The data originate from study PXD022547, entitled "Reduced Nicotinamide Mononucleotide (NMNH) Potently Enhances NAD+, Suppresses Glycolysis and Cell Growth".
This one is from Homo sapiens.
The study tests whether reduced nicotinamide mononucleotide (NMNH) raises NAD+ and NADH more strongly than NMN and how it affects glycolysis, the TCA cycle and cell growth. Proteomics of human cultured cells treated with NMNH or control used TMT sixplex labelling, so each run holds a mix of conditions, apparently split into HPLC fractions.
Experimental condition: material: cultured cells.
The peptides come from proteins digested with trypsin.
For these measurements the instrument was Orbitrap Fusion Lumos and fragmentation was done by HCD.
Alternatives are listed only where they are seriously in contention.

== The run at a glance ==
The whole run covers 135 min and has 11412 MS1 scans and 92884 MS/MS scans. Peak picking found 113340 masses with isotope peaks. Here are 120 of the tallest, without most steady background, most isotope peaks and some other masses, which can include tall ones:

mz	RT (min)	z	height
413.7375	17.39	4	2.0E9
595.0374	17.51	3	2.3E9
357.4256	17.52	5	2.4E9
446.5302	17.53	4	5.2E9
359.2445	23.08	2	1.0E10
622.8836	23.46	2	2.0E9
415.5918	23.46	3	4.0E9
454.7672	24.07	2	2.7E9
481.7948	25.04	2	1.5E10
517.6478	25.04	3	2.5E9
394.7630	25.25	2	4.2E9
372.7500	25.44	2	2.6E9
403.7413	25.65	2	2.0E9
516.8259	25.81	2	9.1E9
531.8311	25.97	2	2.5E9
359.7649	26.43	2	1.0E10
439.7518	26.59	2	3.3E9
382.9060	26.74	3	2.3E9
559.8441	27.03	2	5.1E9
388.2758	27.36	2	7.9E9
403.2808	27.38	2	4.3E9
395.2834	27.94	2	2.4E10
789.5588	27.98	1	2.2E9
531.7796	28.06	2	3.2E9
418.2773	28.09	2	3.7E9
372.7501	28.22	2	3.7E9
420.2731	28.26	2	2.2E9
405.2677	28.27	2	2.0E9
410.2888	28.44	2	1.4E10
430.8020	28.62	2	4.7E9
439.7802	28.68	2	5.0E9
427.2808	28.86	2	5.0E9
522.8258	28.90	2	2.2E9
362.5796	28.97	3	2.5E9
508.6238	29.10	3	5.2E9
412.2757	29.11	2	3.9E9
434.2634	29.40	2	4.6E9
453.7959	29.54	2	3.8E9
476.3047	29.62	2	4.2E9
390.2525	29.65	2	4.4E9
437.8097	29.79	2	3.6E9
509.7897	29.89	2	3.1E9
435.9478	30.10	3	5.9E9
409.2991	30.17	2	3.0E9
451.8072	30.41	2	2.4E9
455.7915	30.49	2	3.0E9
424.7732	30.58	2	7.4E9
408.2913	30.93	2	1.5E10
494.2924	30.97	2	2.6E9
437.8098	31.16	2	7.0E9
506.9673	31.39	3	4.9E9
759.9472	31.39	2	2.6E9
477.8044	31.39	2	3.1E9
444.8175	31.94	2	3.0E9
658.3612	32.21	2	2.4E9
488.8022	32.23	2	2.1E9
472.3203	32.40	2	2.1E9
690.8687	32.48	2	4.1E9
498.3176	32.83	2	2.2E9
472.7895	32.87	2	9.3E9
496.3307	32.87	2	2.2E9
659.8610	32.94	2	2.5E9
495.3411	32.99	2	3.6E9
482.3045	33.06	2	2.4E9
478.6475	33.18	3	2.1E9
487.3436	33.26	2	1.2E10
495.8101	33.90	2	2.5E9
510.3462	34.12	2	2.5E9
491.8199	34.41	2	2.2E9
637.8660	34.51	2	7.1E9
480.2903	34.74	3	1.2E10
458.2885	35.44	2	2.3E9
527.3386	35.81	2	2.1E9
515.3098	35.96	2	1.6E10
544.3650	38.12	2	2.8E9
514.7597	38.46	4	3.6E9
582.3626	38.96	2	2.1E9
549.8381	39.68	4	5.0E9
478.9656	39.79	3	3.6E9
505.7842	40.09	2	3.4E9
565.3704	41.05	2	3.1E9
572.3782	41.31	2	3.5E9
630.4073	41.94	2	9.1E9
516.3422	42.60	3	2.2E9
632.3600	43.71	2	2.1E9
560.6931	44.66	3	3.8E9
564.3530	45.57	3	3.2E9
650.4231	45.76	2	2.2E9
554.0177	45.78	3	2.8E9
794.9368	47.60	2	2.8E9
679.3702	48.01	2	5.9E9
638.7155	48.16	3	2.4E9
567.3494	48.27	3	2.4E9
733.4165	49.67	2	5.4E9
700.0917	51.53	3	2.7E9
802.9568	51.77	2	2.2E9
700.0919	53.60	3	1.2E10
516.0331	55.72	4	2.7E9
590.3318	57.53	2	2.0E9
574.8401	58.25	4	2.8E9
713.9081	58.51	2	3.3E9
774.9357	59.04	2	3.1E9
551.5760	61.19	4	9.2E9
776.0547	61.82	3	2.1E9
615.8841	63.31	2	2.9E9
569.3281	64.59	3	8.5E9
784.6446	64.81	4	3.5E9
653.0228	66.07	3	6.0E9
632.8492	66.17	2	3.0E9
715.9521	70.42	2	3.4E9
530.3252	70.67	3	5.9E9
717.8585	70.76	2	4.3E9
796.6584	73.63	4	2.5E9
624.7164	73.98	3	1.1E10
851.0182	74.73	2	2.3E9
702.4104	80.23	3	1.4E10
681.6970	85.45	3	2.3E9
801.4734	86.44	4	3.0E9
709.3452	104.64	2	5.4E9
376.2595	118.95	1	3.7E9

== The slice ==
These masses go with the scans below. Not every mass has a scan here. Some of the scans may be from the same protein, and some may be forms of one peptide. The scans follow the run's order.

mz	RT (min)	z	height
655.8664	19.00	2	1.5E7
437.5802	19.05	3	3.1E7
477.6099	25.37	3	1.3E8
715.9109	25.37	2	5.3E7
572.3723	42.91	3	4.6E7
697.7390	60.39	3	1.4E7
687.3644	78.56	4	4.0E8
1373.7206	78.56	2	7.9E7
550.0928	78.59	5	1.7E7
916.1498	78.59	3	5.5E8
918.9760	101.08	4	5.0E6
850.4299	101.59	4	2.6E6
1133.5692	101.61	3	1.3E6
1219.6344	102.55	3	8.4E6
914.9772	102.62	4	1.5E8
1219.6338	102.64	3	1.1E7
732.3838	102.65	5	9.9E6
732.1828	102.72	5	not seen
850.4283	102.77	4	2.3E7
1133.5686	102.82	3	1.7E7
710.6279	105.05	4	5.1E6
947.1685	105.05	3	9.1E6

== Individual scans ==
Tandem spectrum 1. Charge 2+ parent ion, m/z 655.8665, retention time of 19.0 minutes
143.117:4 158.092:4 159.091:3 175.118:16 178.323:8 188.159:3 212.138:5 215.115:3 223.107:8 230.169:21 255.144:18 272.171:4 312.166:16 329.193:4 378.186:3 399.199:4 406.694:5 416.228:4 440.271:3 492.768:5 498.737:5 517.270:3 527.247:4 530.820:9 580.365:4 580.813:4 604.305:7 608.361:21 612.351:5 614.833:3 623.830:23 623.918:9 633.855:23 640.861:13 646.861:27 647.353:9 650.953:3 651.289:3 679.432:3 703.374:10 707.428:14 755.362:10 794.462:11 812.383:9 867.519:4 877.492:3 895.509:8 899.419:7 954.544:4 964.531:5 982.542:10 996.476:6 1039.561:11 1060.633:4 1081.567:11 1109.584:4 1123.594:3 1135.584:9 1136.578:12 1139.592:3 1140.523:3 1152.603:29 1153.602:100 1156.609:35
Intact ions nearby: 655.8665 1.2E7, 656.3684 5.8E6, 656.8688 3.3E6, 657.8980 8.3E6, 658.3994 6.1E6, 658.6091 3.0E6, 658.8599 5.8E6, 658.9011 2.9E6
Candidate sequences:
#1 SYK[TMT6plex]VSTSGPR [99%]
Annotated peaks:
175.118,y1
272.171,y2
329.193,y3
416.228,y4
517.270,y5
604.305,y6
703.374,y7
1060.633,y8
530.820,y8++
612.351,y9++
608.361,b3
707.428,b4
794.462,b5
895.509,b6
982.542,b7
1039.561,b8
158.092,y1-NH3
255.144,y2-NH3
312.166,y3-NH3
399.199,y4-NH3
877.492,b6-H2O
964.531,b7-H2O
223.107,a2
580.365,a3
679.432,a4
867.519,a6
954.544,a7
646.861,precursor-H2O++
647.353,precursor-NH3++
230.169,whole tag

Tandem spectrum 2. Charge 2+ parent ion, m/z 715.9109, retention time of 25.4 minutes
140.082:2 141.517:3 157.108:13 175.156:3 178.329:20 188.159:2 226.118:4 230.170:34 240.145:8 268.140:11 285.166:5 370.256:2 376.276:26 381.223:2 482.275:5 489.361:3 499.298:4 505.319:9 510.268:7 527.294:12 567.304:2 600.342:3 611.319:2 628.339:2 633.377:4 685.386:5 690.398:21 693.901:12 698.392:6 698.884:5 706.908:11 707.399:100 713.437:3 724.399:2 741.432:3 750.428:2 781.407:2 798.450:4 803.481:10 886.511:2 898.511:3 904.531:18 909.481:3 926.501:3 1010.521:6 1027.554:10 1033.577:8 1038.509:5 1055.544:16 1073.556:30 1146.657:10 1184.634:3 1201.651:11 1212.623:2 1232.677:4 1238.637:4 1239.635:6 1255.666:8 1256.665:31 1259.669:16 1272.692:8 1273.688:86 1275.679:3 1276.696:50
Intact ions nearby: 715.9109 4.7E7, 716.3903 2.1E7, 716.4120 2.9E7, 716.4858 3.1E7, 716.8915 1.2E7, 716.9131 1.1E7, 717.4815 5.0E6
Candidate sequences:
#1 RQLETLGQEK[TMT6plex] [99%]
Annotated peaks:
376.276,y1
505.319,y2
633.377,y3
690.398,y4
803.481,y5
904.531,y6
1033.577,y7
1146.657,y8
285.166,b2
527.294,b4
628.339,b5
741.432,b6
798.450,b7
926.501,b8
1055.544,b9
886.511,y6-H2O
268.140,b2-NH3
381.223,b3-NH3
510.268,b4-NH3
611.319,b5-NH3
724.399,b6-NH3
909.481,b8-NH3
1038.509,b9-NH3
370.256,a3
499.298,a4
898.511,a8
1027.554,a9
706.908,precursor-H2O++
707.399,precursor-NH3++
230.170,whole tag

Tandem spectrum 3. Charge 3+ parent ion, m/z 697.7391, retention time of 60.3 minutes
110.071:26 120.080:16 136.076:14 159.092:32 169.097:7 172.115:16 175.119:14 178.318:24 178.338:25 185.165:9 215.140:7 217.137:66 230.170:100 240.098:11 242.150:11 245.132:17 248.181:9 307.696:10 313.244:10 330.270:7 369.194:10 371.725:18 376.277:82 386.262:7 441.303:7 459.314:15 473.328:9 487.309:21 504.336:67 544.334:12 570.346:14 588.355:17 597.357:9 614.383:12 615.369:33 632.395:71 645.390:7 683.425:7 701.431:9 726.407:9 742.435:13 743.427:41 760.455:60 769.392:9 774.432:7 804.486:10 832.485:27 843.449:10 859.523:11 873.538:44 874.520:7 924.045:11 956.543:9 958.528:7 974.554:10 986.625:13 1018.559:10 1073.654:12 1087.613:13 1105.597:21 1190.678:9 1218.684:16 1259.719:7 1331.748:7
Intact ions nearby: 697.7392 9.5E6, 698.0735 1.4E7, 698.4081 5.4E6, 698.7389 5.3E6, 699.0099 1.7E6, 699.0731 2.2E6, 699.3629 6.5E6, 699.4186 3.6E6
Candidate sequences:
#1 MLETK[TMT6plex]WSLLQQQK[TMT6plex] [99%]
Annotated peaks:
376.277,y1
504.336,y2
632.395,y3
760.455,y4
873.538,y5
986.625,y6
1073.654,y7
859.523,y10++
924.045,y11++
245.132,b2
832.485,b5
1018.559,b6
1105.597,b7
1218.684,b8
487.309,y2-NH3
614.383,y3-H2O
615.369,y3-NH3
743.427,y4-NH3
217.137,a2
804.486,a5
1190.678,a8
242.150,internal LQ
441.303,internal TK[TMT6plex]-H2O
459.314,internal TK[TMT6plex]
570.346,internal ETK[TMT6plex]-H2O
588.355,internal ETK[TMT6plex]
645.390,internal TK[TMT6plex]W
774.432,internal ETK[TMT6plex]W
159.092,imm(W)
230.170,whole tag

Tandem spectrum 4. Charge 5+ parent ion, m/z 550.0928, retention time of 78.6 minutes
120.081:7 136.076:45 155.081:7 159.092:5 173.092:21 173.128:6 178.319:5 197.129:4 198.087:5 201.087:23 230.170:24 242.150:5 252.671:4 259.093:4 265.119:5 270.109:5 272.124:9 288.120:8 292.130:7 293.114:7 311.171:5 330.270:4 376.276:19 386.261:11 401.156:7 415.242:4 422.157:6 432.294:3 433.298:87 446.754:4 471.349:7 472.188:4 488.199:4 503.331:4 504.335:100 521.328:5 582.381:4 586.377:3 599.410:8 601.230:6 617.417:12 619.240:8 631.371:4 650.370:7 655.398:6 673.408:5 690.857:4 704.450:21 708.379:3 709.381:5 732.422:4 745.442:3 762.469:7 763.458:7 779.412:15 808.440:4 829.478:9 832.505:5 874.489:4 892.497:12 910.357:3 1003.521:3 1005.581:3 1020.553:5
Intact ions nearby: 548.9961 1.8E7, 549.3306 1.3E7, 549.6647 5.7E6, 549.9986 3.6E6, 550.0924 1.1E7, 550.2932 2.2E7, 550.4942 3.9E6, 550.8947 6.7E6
Candidate sequences:
#1 AEAESMYQIK[TMT6plex]YEELQSLAGK[TMT6plex] [99%]
Annotated peaks:
376.276,y1
433.298,y2
504.335,y3
252.671,y3++
617.417,y4
704.450,y5
832.505,y6
201.087,b2
272.124,b3
488.199,b5
619.240,b6
910.357,b8
690.857,b10++
599.410,y4-H2O
601.230,b6-H2O
173.092,a2
242.150,internal QI
259.093,internal EE
265.119,internal YE-CO
270.109,internal AES-H2O
288.120,internal AES
292.130,internal YQ
293.114,internal YE
422.157,internal YEE
471.349,internal IK[TMT6plex]
521.328,internal K[TMT6plex]Y
650.370,internal K[TMT6plex]YE
762.469,internal YQIK[TMT6plex]
763.458,internal IK[TMT6plex]YE
779.412,internal K[TMT6plex]YEE
136.076,imm(Y)
230.170,whole tag

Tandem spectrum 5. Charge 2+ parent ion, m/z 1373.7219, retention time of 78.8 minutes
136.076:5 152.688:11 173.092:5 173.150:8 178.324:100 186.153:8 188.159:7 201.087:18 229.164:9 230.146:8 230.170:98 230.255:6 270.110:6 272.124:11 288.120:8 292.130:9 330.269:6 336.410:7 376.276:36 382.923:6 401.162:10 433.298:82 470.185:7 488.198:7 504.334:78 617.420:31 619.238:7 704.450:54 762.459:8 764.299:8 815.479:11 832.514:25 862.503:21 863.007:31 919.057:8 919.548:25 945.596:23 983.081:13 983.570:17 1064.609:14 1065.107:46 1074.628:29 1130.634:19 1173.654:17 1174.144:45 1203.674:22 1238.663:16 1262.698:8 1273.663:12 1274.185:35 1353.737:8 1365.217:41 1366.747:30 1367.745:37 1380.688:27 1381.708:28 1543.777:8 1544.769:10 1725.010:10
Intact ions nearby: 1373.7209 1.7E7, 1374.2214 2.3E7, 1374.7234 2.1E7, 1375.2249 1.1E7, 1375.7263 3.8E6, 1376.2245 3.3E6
Same neutral mass as scan 4, in a different charge state and at about the same time. Shared peaks include scan 4's b5, b6, y1, y2, y3, y4, y5 and y6.
Candidate sequences:
#1 AEAESMYQIK[TMT6plex]YEELQSLAGK[TMT6plex] [99%]
Annotated peaks:
376.276,y1
433.298,y2
504.334,y3
617.420,y4
704.450,y5
832.514,y6
945.596,y7
1074.628,y8
1203.674,y9
1366.747,y10
862.503,y11++
919.057,y12++
983.081,y13++
1064.609,y14++
1173.654,y16++
1273.663,y18++
201.087,b2
272.124,b3
401.162,b4
488.198,b5
619.238,b6
1380.688,b10
1543.777,b11
815.479,y6-NH3
470.185,b5-H2O
764.299,b7-H2O
173.092,a2
1365.217,precursor-NH3++
270.110,internal AES-H2O
288.120,internal AES
292.130,internal YQ
136.076,imm(Y)
230.170,whole tag
863.007,y11++ isotope
1367.745,y10 isotope
1544.769,b11 isotope

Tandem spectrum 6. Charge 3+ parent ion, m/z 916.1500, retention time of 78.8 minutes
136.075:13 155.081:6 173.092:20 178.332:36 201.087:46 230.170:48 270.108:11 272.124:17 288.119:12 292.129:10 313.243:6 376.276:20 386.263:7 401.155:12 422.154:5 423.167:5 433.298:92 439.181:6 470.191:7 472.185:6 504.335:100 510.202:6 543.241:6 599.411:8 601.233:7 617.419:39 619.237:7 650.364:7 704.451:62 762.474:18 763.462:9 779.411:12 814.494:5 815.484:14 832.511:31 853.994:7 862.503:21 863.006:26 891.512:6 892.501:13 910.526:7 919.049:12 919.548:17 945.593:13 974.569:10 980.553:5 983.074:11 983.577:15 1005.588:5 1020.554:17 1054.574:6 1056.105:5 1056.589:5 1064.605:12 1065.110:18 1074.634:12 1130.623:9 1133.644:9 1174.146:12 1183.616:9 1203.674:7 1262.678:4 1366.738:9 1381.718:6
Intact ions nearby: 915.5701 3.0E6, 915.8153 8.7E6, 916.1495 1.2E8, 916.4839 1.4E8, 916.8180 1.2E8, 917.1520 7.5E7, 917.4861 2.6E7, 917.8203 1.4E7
The same neutral mass as scan 4, at another charge and at about the same time. Shared peaks include that scan's b3, b6, y1, y2, y3, y4, y5 and y6.
Candidate sequences:
#1 AEAESMYQIK[TMT6plex]YEELQSLAGK[TMT6plex] [99%]
Annotated peaks:
376.276,y1
433.298,y2
504.335,y3
617.419,y4
704.451,y5
832.511,y6
945.593,y7
1074.634,y8
1203.674,y9
1366.738,y10
862.503,y11++
919.049,y12++
983.074,y13++
1064.605,y14++
201.087,b2
272.124,b3
619.237,b6
599.411,y4-H2O
814.494,y6-H2O
815.484,y6-NH3
853.994,y11-NH3++
910.526,y12-NH3++
974.569,y13-NH3++
470.191,b5-H2O
601.233,b6-H2O
173.092,a2
270.108,internal AES-H2O
288.119,internal AES
292.129,internal YQ
422.154,internal YEE
423.167,internal MYQ
510.202,internal SMYQ
762.474,internal YQIK[TMT6plex]
779.411,internal K[TMT6plex]YEE
136.075,imm(Y)
230.170,whole tag
863.006,y11++ isotope
919.548,y12++ isotope
983.577,y13++ isotope
1065.110,y14++ isotope

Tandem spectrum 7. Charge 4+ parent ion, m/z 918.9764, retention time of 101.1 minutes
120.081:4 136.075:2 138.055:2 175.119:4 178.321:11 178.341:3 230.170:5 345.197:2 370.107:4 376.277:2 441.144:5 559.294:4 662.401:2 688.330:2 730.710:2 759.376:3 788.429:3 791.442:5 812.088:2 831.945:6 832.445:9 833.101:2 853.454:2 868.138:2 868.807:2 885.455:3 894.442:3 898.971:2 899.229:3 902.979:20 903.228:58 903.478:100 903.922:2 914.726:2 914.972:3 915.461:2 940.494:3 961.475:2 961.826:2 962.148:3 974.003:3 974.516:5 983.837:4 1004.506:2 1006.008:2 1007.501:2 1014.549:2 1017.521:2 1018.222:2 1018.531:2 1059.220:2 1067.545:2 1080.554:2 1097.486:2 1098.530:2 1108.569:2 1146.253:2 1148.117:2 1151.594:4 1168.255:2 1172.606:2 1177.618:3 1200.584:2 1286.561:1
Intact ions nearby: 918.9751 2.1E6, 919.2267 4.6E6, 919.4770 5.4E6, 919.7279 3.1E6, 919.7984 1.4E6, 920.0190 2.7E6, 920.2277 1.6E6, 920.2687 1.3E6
Candidate sequences:
#1 [TMT6plex]-DVDEAYM[Oxidation]NK[TMT6plex]VELESRLEGLTDEINFLR [90%]
Annotated peaks:
175.119,y1
662.401,y5
791.442,y6
1007.501,y8
1177.618,y10
788.429,y13++
831.945,y14++
1017.521,y17++
868.807,y20+++
345.197,b1
559.294,b3
688.330,b4
759.376,b5
1006.008,b13++
961.475,b21+++
1004.506,b22+++
902.979,precursor-CH4SO++++
914.726,precursor-NH3++++
120.081,imm(F)
136.075,imm(Y)
230.170,whole tag
832.445,y14++ isotope
903.228,precursor-CH4SO++++ isotope
903.478,precursor-CH4SO++++ 2nd isotope
914.972,precursor-NH3++++ isotope

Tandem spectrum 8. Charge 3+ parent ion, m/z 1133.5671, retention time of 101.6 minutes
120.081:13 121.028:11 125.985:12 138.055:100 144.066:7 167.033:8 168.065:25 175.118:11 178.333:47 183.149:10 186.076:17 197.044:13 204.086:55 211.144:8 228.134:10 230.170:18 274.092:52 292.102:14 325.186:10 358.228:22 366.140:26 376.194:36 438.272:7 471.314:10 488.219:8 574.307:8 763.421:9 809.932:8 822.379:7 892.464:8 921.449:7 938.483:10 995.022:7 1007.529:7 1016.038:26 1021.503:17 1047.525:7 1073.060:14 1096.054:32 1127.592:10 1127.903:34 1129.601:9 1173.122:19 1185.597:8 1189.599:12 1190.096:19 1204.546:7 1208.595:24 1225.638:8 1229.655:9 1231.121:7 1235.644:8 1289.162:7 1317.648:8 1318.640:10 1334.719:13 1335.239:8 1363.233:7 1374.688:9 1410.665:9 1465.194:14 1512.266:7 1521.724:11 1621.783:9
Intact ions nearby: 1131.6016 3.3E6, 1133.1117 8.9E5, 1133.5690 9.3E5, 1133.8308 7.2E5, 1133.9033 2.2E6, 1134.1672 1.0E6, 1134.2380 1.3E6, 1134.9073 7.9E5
Candidate sequences:
#1 [TMT6plex]-QLYEEEIRELQSQISDTSVVLSMDNSR [99%]
Annotated peaks:
175.118,y1
376.194,y3
822.379,y7
921.449,y8
1208.595,y11
1410.665,y13
1189.599,y21++
1318.640,y23++
358.228,b1
471.314,b2
763.421,b4
892.464,b5
1021.503,b6
938.483,b13++
995.022,b14++
1096.054,b16++
1190.096,b18++
1289.162,b20++
1512.266,b24++
1231.121,b19-NH3++
1127.903,precursor-NH3+++
230.170,whole tag

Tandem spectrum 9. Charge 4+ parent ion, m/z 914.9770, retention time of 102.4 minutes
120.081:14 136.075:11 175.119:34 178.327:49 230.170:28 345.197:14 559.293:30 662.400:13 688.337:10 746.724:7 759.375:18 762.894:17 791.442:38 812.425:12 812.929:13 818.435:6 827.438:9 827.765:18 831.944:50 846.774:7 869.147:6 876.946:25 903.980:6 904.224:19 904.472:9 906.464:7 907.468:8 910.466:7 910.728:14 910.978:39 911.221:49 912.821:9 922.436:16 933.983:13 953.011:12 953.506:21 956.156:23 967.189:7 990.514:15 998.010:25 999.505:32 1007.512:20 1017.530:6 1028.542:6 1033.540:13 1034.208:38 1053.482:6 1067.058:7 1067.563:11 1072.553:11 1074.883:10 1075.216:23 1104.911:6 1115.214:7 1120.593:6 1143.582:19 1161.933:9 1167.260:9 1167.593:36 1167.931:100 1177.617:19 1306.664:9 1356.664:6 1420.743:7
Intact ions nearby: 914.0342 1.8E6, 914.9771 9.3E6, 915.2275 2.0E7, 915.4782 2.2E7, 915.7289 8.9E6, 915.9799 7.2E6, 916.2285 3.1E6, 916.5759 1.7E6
Relative to scan 7, the neutral mass is about 16.00 Da lighter. Shared peaks include scan 7's b5, y1, y5, y6, y8, y10, y14++ and y17++. Moved by the same mass, divided by the ion's charge: that scan's b13++ to 998.010, b21+++ to 956.156.
Candidate sequences:
#1 [TMT6plex]-DVDEAYMNK[TMT6plex]VELESRLEGLTDEINFLR [99%]
Annotated peaks:
175.119,y1
662.400,y5
791.442,y6
906.464,y7
1007.512,y8
1120.593,y9
1177.617,y10
1306.664,y11
831.944,y14++
953.011,y16++
1017.530,y17++
1067.058,y18++
990.514,y23+++
1033.540,y24+++
1104.911,y26+++
345.197,b1
559.293,b3
688.337,b4
759.375,b5
922.436,b6
1053.482,b7
762.894,b9++
812.425,b10++
876.946,b11++
998.010,b13++
746.724,b15+++
827.438,b17+++
956.156,b21+++
1074.883,b24+++
1167.593,b16-NH3++
910.466,precursor-H2O++++
910.728,precursor-NH3++++
120.081,imm(F)
136.075,imm(Y)
230.170,whole tag
812.929,b10++ isotope
827.765,b17+++ isotope
907.468,y7 isotope
910.978,precursor-NH3++++ isotope
953.506,y16++ isotope
1067.563,y18++ isotope
1075.216,b24+++ isotope

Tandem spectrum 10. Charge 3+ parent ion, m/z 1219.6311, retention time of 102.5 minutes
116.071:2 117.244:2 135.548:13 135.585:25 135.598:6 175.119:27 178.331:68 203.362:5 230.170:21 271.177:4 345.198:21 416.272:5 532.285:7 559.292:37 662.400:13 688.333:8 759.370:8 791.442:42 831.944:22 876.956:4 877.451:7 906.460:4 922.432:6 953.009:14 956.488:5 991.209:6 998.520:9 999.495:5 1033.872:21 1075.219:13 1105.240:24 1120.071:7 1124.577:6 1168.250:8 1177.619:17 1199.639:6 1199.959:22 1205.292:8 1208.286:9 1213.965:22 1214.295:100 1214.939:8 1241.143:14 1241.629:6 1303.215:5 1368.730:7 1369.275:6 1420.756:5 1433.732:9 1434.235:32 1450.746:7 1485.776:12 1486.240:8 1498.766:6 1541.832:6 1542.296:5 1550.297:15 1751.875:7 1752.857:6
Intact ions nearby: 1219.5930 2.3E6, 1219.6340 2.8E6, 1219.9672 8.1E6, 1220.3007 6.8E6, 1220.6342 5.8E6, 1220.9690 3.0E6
The same neutral mass as scan 9, in a different charge state and at about the same time. Recurring here: scan 9's b11++, y1, y5, y6, y7, y10, y14++ and y16++.
Candidate sequences:
#1 [TMT6plex]-DVDEAYMNK[TMT6plex]VELESRLEGLTDEINFLR [90%]
Annotated peaks:
175.119,y1
662.400,y5
791.442,y6
906.460,y7
1177.619,y10
831.944,y14++
953.009,y16++
345.198,b1
559.292,b3
688.333,b4
759.370,b5
922.432,b6
876.956,b11++
1433.732,b21++
271.177,y2-NH3
532.285,y4-NH3
416.272,a2
1213.965,precursor-NH3+++
230.170,whole tag
877.451,b11++ isotope

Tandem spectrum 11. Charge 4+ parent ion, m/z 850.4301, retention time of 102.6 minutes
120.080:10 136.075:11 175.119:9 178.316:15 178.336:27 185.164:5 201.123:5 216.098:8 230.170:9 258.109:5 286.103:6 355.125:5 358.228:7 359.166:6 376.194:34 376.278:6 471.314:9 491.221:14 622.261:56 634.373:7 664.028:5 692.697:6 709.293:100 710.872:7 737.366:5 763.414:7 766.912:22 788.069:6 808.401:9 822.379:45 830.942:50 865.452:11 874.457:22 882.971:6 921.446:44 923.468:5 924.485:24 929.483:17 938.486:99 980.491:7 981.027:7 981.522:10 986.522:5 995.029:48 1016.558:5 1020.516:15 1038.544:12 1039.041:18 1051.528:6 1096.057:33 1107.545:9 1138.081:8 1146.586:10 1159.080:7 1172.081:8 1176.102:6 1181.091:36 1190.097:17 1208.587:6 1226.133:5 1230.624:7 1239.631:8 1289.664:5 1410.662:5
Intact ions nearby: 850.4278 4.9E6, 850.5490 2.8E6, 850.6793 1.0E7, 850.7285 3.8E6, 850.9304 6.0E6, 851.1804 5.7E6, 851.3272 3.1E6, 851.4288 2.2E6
The same neutral mass as scan 8, in a different charge state. The peaks in common include that scan's b16++, b18++, y1, y3, y7, y8, y11 and y13.
Candidate sequences:
#1 [TMT6plex]-QLYEEEIRELQSQISDTSVVLSMDNSR [99%]
Annotated peaks:
175.119,y1
376.194,y3
491.221,y4
622.261,y5
709.293,y6
822.379,y7
921.446,y8
1020.516,y9
1107.545,y10
1208.587,y11
1410.662,y13
358.228,b1
471.314,b2
634.373,b3
763.414,b4
766.912,b10++
830.942,b11++
874.457,b12++
938.486,b13++
995.029,b14++
1038.544,b15++
1096.057,b16++
1146.586,b17++
1190.097,b18++
1239.631,b19++
359.166,y3-NH3
865.452,b12-H2O++
929.483,b13-H2O++
986.522,b14-NH3++
1181.091,b18-H2O++
1230.624,b19-H2O++
201.123,internal IS
216.098,internal QS
136.075,imm(Y)
230.170,whole tag
1039.041,b15++ isotope

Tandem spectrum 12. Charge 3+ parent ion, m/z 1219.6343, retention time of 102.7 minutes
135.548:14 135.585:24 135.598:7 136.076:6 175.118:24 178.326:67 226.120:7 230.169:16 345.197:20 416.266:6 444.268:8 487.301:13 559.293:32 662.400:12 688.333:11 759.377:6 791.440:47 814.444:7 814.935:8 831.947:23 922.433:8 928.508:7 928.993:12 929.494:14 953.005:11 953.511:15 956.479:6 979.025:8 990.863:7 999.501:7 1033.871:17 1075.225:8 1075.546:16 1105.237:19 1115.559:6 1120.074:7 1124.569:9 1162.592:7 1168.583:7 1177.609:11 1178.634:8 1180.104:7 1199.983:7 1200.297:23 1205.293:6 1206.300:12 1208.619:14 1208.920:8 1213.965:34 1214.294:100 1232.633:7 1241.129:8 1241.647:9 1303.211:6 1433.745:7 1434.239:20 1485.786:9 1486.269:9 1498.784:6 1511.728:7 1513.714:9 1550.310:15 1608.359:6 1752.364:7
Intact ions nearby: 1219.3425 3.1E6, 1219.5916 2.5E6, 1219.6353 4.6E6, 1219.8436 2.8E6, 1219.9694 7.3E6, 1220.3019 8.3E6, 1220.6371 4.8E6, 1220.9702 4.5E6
The same neutral mass as scan 9, at another charge and at about the same time. Shared peaks include scan 9's b5, b6, y1, y5, y6, y10, y14++ and y16++.
Candidate sequences:
#1 [TMT6plex]-DVDEAYMNK[TMT6plex]VELESRLEGLTDEINFLR [90%]
Annotated peaks:
175.118,y1
662.400,y5
791.440,y6
1177.609,y10
831.947,y14++
953.005,y16++
345.197,b1
444.268,b2
559.293,b3
688.333,b4
759.377,b5
922.433,b6
1433.745,b21++
416.266,a2
1213.965,precursor-NH3+++
136.076,imm(Y)
230.169,whole tag
953.511,y16++ isotope
1214.294,precursor-NH3+++ isotope
1434.239,b21++ isotope

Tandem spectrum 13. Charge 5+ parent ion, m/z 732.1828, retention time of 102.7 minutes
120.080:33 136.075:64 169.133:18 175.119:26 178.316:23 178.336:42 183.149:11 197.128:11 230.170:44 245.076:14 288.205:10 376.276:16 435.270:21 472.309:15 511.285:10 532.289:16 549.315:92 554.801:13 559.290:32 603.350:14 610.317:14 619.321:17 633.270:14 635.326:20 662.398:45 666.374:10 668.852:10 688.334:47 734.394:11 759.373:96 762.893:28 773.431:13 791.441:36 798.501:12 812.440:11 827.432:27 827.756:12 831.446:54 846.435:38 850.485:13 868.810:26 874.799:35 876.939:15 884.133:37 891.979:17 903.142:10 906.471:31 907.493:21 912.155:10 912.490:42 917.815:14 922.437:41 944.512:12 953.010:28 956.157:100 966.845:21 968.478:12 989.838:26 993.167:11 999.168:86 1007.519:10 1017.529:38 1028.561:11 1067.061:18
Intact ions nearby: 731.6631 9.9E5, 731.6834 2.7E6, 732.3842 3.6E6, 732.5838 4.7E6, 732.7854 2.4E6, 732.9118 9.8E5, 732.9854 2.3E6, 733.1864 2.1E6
Same neutral mass as scan 9, in a different charge state and at about the same time. The peaks in common include that scan's y1, y5, y6, y7, y8, y16++, y17++ and y18++.
Candidate sequences:
#1 [TMT6plex]-DVDEAYMNK[TMT6plex]VELESRLEGLTDEINFLR [99%]
Annotated peaks:
175.119,y1
288.205,y2
435.270,y3
549.315,y4
662.398,y5
791.441,y6
906.471,y7
1007.519,y8
953.010,y16++
1017.529,y17++
1067.061,y18++
868.810,y20+++
912.490,y21+++
966.845,y22+++
559.290,b3
688.334,b4
759.373,b5
922.437,b6
762.893,b9++
876.939,b11++
827.432,b17+++
846.435,b18+++
884.133,b19+++
917.815,b20+++
956.157,b21+++
999.168,b22+++
532.289,y4-NH3
773.431,y6-H2O
245.076,internal DE
472.309,internal NK[TMT6plex]
603.350,internal MNK[TMT6plex]
120.080,imm(F)
136.075,imm(Y)
230.170,whole tag

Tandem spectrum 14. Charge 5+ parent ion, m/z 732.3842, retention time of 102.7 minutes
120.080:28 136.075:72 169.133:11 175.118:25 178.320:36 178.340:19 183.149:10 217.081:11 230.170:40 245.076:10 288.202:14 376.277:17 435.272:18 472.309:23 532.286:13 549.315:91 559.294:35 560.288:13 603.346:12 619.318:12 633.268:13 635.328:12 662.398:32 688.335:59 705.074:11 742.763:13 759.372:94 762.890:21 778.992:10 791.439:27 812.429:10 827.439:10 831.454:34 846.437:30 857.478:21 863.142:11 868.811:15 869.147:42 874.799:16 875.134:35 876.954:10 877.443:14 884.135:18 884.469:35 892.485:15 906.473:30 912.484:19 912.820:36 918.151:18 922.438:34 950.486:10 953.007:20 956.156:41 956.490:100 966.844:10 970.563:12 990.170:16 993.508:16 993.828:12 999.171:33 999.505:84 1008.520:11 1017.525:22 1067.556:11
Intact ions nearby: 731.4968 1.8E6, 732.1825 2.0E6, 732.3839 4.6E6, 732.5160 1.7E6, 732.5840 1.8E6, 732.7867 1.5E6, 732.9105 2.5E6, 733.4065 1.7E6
Candidate sequences:
#1 [TMT6plex]-DVDEAYMNK[TMT6plex]VELESRLEGLTDEINFLR via the M+1 peak [99%]
Annotated peaks:
175.118,y1
288.202,y2
435.272,y3
549.315,y4
662.398,y5
791.439,y6
906.473,y7
953.007,y16++
1017.525,y17++
868.811,y20+++
912.484,y21+++
966.844,y22+++
559.294,b3
688.335,b4
759.372,b5
922.438,b6
762.890,b9++
812.429,b10++
876.954,b11++
827.439,b17+++
846.437,b18+++
884.135,b19+++
956.156,b21+++
999.171,b22+++
532.286,y4-NH3
1008.520,y17-H2O++
217.081,internal ES
245.076,internal DE
472.309,internal NK[TMT6plex]
603.346,internal MNK[TMT6plex]
120.080,imm(F)
136.075,imm(Y)
230.170,whole tag
869.147,y20+++ isotope
884.469,b19+++ isotope
912.820,y21+++ isotope
956.490,b21+++ isotope
999.505,b22+++ isotope

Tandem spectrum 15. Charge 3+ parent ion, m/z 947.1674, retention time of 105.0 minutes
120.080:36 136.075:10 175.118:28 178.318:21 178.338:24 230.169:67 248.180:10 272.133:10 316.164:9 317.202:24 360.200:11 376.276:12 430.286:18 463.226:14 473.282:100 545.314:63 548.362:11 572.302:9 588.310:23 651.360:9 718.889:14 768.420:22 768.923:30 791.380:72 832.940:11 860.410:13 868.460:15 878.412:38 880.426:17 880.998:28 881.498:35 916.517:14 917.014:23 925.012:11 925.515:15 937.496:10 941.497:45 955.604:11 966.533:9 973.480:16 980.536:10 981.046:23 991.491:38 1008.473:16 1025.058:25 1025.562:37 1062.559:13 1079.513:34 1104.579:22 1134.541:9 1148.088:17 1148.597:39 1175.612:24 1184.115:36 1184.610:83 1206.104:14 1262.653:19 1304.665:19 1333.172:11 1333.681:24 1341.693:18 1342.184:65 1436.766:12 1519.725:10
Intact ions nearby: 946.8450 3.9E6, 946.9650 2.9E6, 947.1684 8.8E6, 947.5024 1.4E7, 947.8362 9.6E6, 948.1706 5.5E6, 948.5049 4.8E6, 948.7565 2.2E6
Candidate sequences:
#1 [TMT6plex]-SLDMDSIIAEVK[TMT6plex]AQYEDIANR [99%]
Annotated peaks:
175.118,y1
360.200,y3
473.282,y4
588.310,y5
880.426,y7
1008.473,y8
1079.513,y9
1436.766,y10
718.889,y10++
768.420,y11++
832.940,y12++
868.460,y13++
925.012,y14++
1025.058,y16++
1148.088,y18++
317.202,b1
430.286,b2
545.314,b3
791.380,b5
878.412,b6
991.491,b7
1104.579,b8
1175.612,b9
1304.665,b10
880.998,b12++
916.517,b13++
980.536,b14++
1184.115,b17++
1333.172,b20++
272.133,y2-NH3
860.410,b6-H2O
973.480,b7-H2O
941.497,precursor-NH3+++
136.075,imm(Y)
230.169,whole tag
768.923,y11++ isotope
881.498,b12++ isotope
917.014,b13++ isotope
925.515,y14++ isotope
981.046,b14++ isotope
1025.562,y16++ isotope
1148.597,y18++ isotope
1184.610,b17++ isotope
1333.681,b20++ isotope

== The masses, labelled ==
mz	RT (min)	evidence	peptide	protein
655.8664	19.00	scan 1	SYK[TMT6plex]VSTSGPR	KRT8 (or a close relative)
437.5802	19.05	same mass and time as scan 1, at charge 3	SYK[TMT6plex]VSTSGPR	KRT8 (or a close relative)
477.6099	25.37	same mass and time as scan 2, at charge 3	RQLETLGQEK[TMT6plex]	KRT8 (or a close relative)
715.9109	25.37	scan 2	RQLETLGQEK[TMT6plex]	KRT8 (or a close relative)
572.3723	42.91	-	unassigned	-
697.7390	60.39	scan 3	MLETK[TMT6plex]WSLLQQQK[TMT6plex]	KRT8 (or a close relative)
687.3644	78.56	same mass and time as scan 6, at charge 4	AEAESMYQIK[TMT6plex]YEELQSLAGK[TMT6plex]	KRT8 (or a close relative)
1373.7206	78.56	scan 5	AEAESMYQIK[TMT6plex]YEELQSLAGK[TMT6plex]	KRT8 (or a close relative)
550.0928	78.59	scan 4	AEAESMYQIK[TMT6plex]YEELQSLAGK[TMT6plex]	KRT8 (or a close relative)
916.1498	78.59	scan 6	AEAESMYQIK[TMT6plex]YEELQSLAGK[TMT6plex]	KRT8 (or a close relative)
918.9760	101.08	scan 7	[TMT6plex]-DVDEAYM[Oxidation]NK[TMT6plex]VELESRLEGLTDEINFLR	KRT8 (or a close relative)
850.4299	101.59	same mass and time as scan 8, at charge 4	[TMT6plex]-QLYEEEIRELQSQISDTSVVLSMDNSR	KRT8 (or a close relative)
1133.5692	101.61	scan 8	[TMT6plex]-QLYEEEIRELQSQISDTSVVLSMDNSR	KRT8 (or a close relative)
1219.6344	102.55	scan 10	[TMT6plex]-DVDEAYMNK[TMT6plex]VELESRLEGLTDEINFLR	KRT8 (or a close relative)
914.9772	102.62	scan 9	[TMT6plex]-DVDEAYMNK[TMT6plex]VELESRLEGLTDEINFLR	KRT8 (or a close relative)
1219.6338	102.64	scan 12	[TMT6plex]-DVDEAYMNK[TMT6plex]VELESRLEGLTDEINFLR	KRT8 (or a close relative)
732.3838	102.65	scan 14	[TMT6plex]-DVDEAYMNK[TMT6plex]VELESRLEGLTDEINFLR via the M+1 peak	KRT8 (or a close relative)
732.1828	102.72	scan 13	[TMT6plex]-DVDEAYMNK[TMT6plex]VELESRLEGLTDEINFLR	KRT8 (or a close relative)
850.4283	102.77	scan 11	[TMT6plex]-QLYEEEIRELQSQISDTSVVLSMDNSR	KRT8 (or a close relative)
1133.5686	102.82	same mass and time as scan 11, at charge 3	[TMT6plex]-QLYEEEIRELQSQISDTSVVLSMDNSR	KRT8 (or a close relative)
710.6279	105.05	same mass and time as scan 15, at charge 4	[TMT6plex]-SLDMDSIIAEVK[TMT6plex]AQYEDIANR	KRT8 (or a close relative)
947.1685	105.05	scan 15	[TMT6plex]-SLDMDSIIAEVK[TMT6plex]AQYEDIANR	KRT8 (or a close relative)

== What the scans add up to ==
- Scans 1, 2, 3, 4, 5, 6, 7, 8, 9, 10, 11, 12, 13, 14 and 15: 7 peptides of Keratin, type II cytoskeletal 8 (KRT8, P05787). These scans cover residues 9-18, 118-130, 149-158, 199-273 and 276-295 of its 483 residues.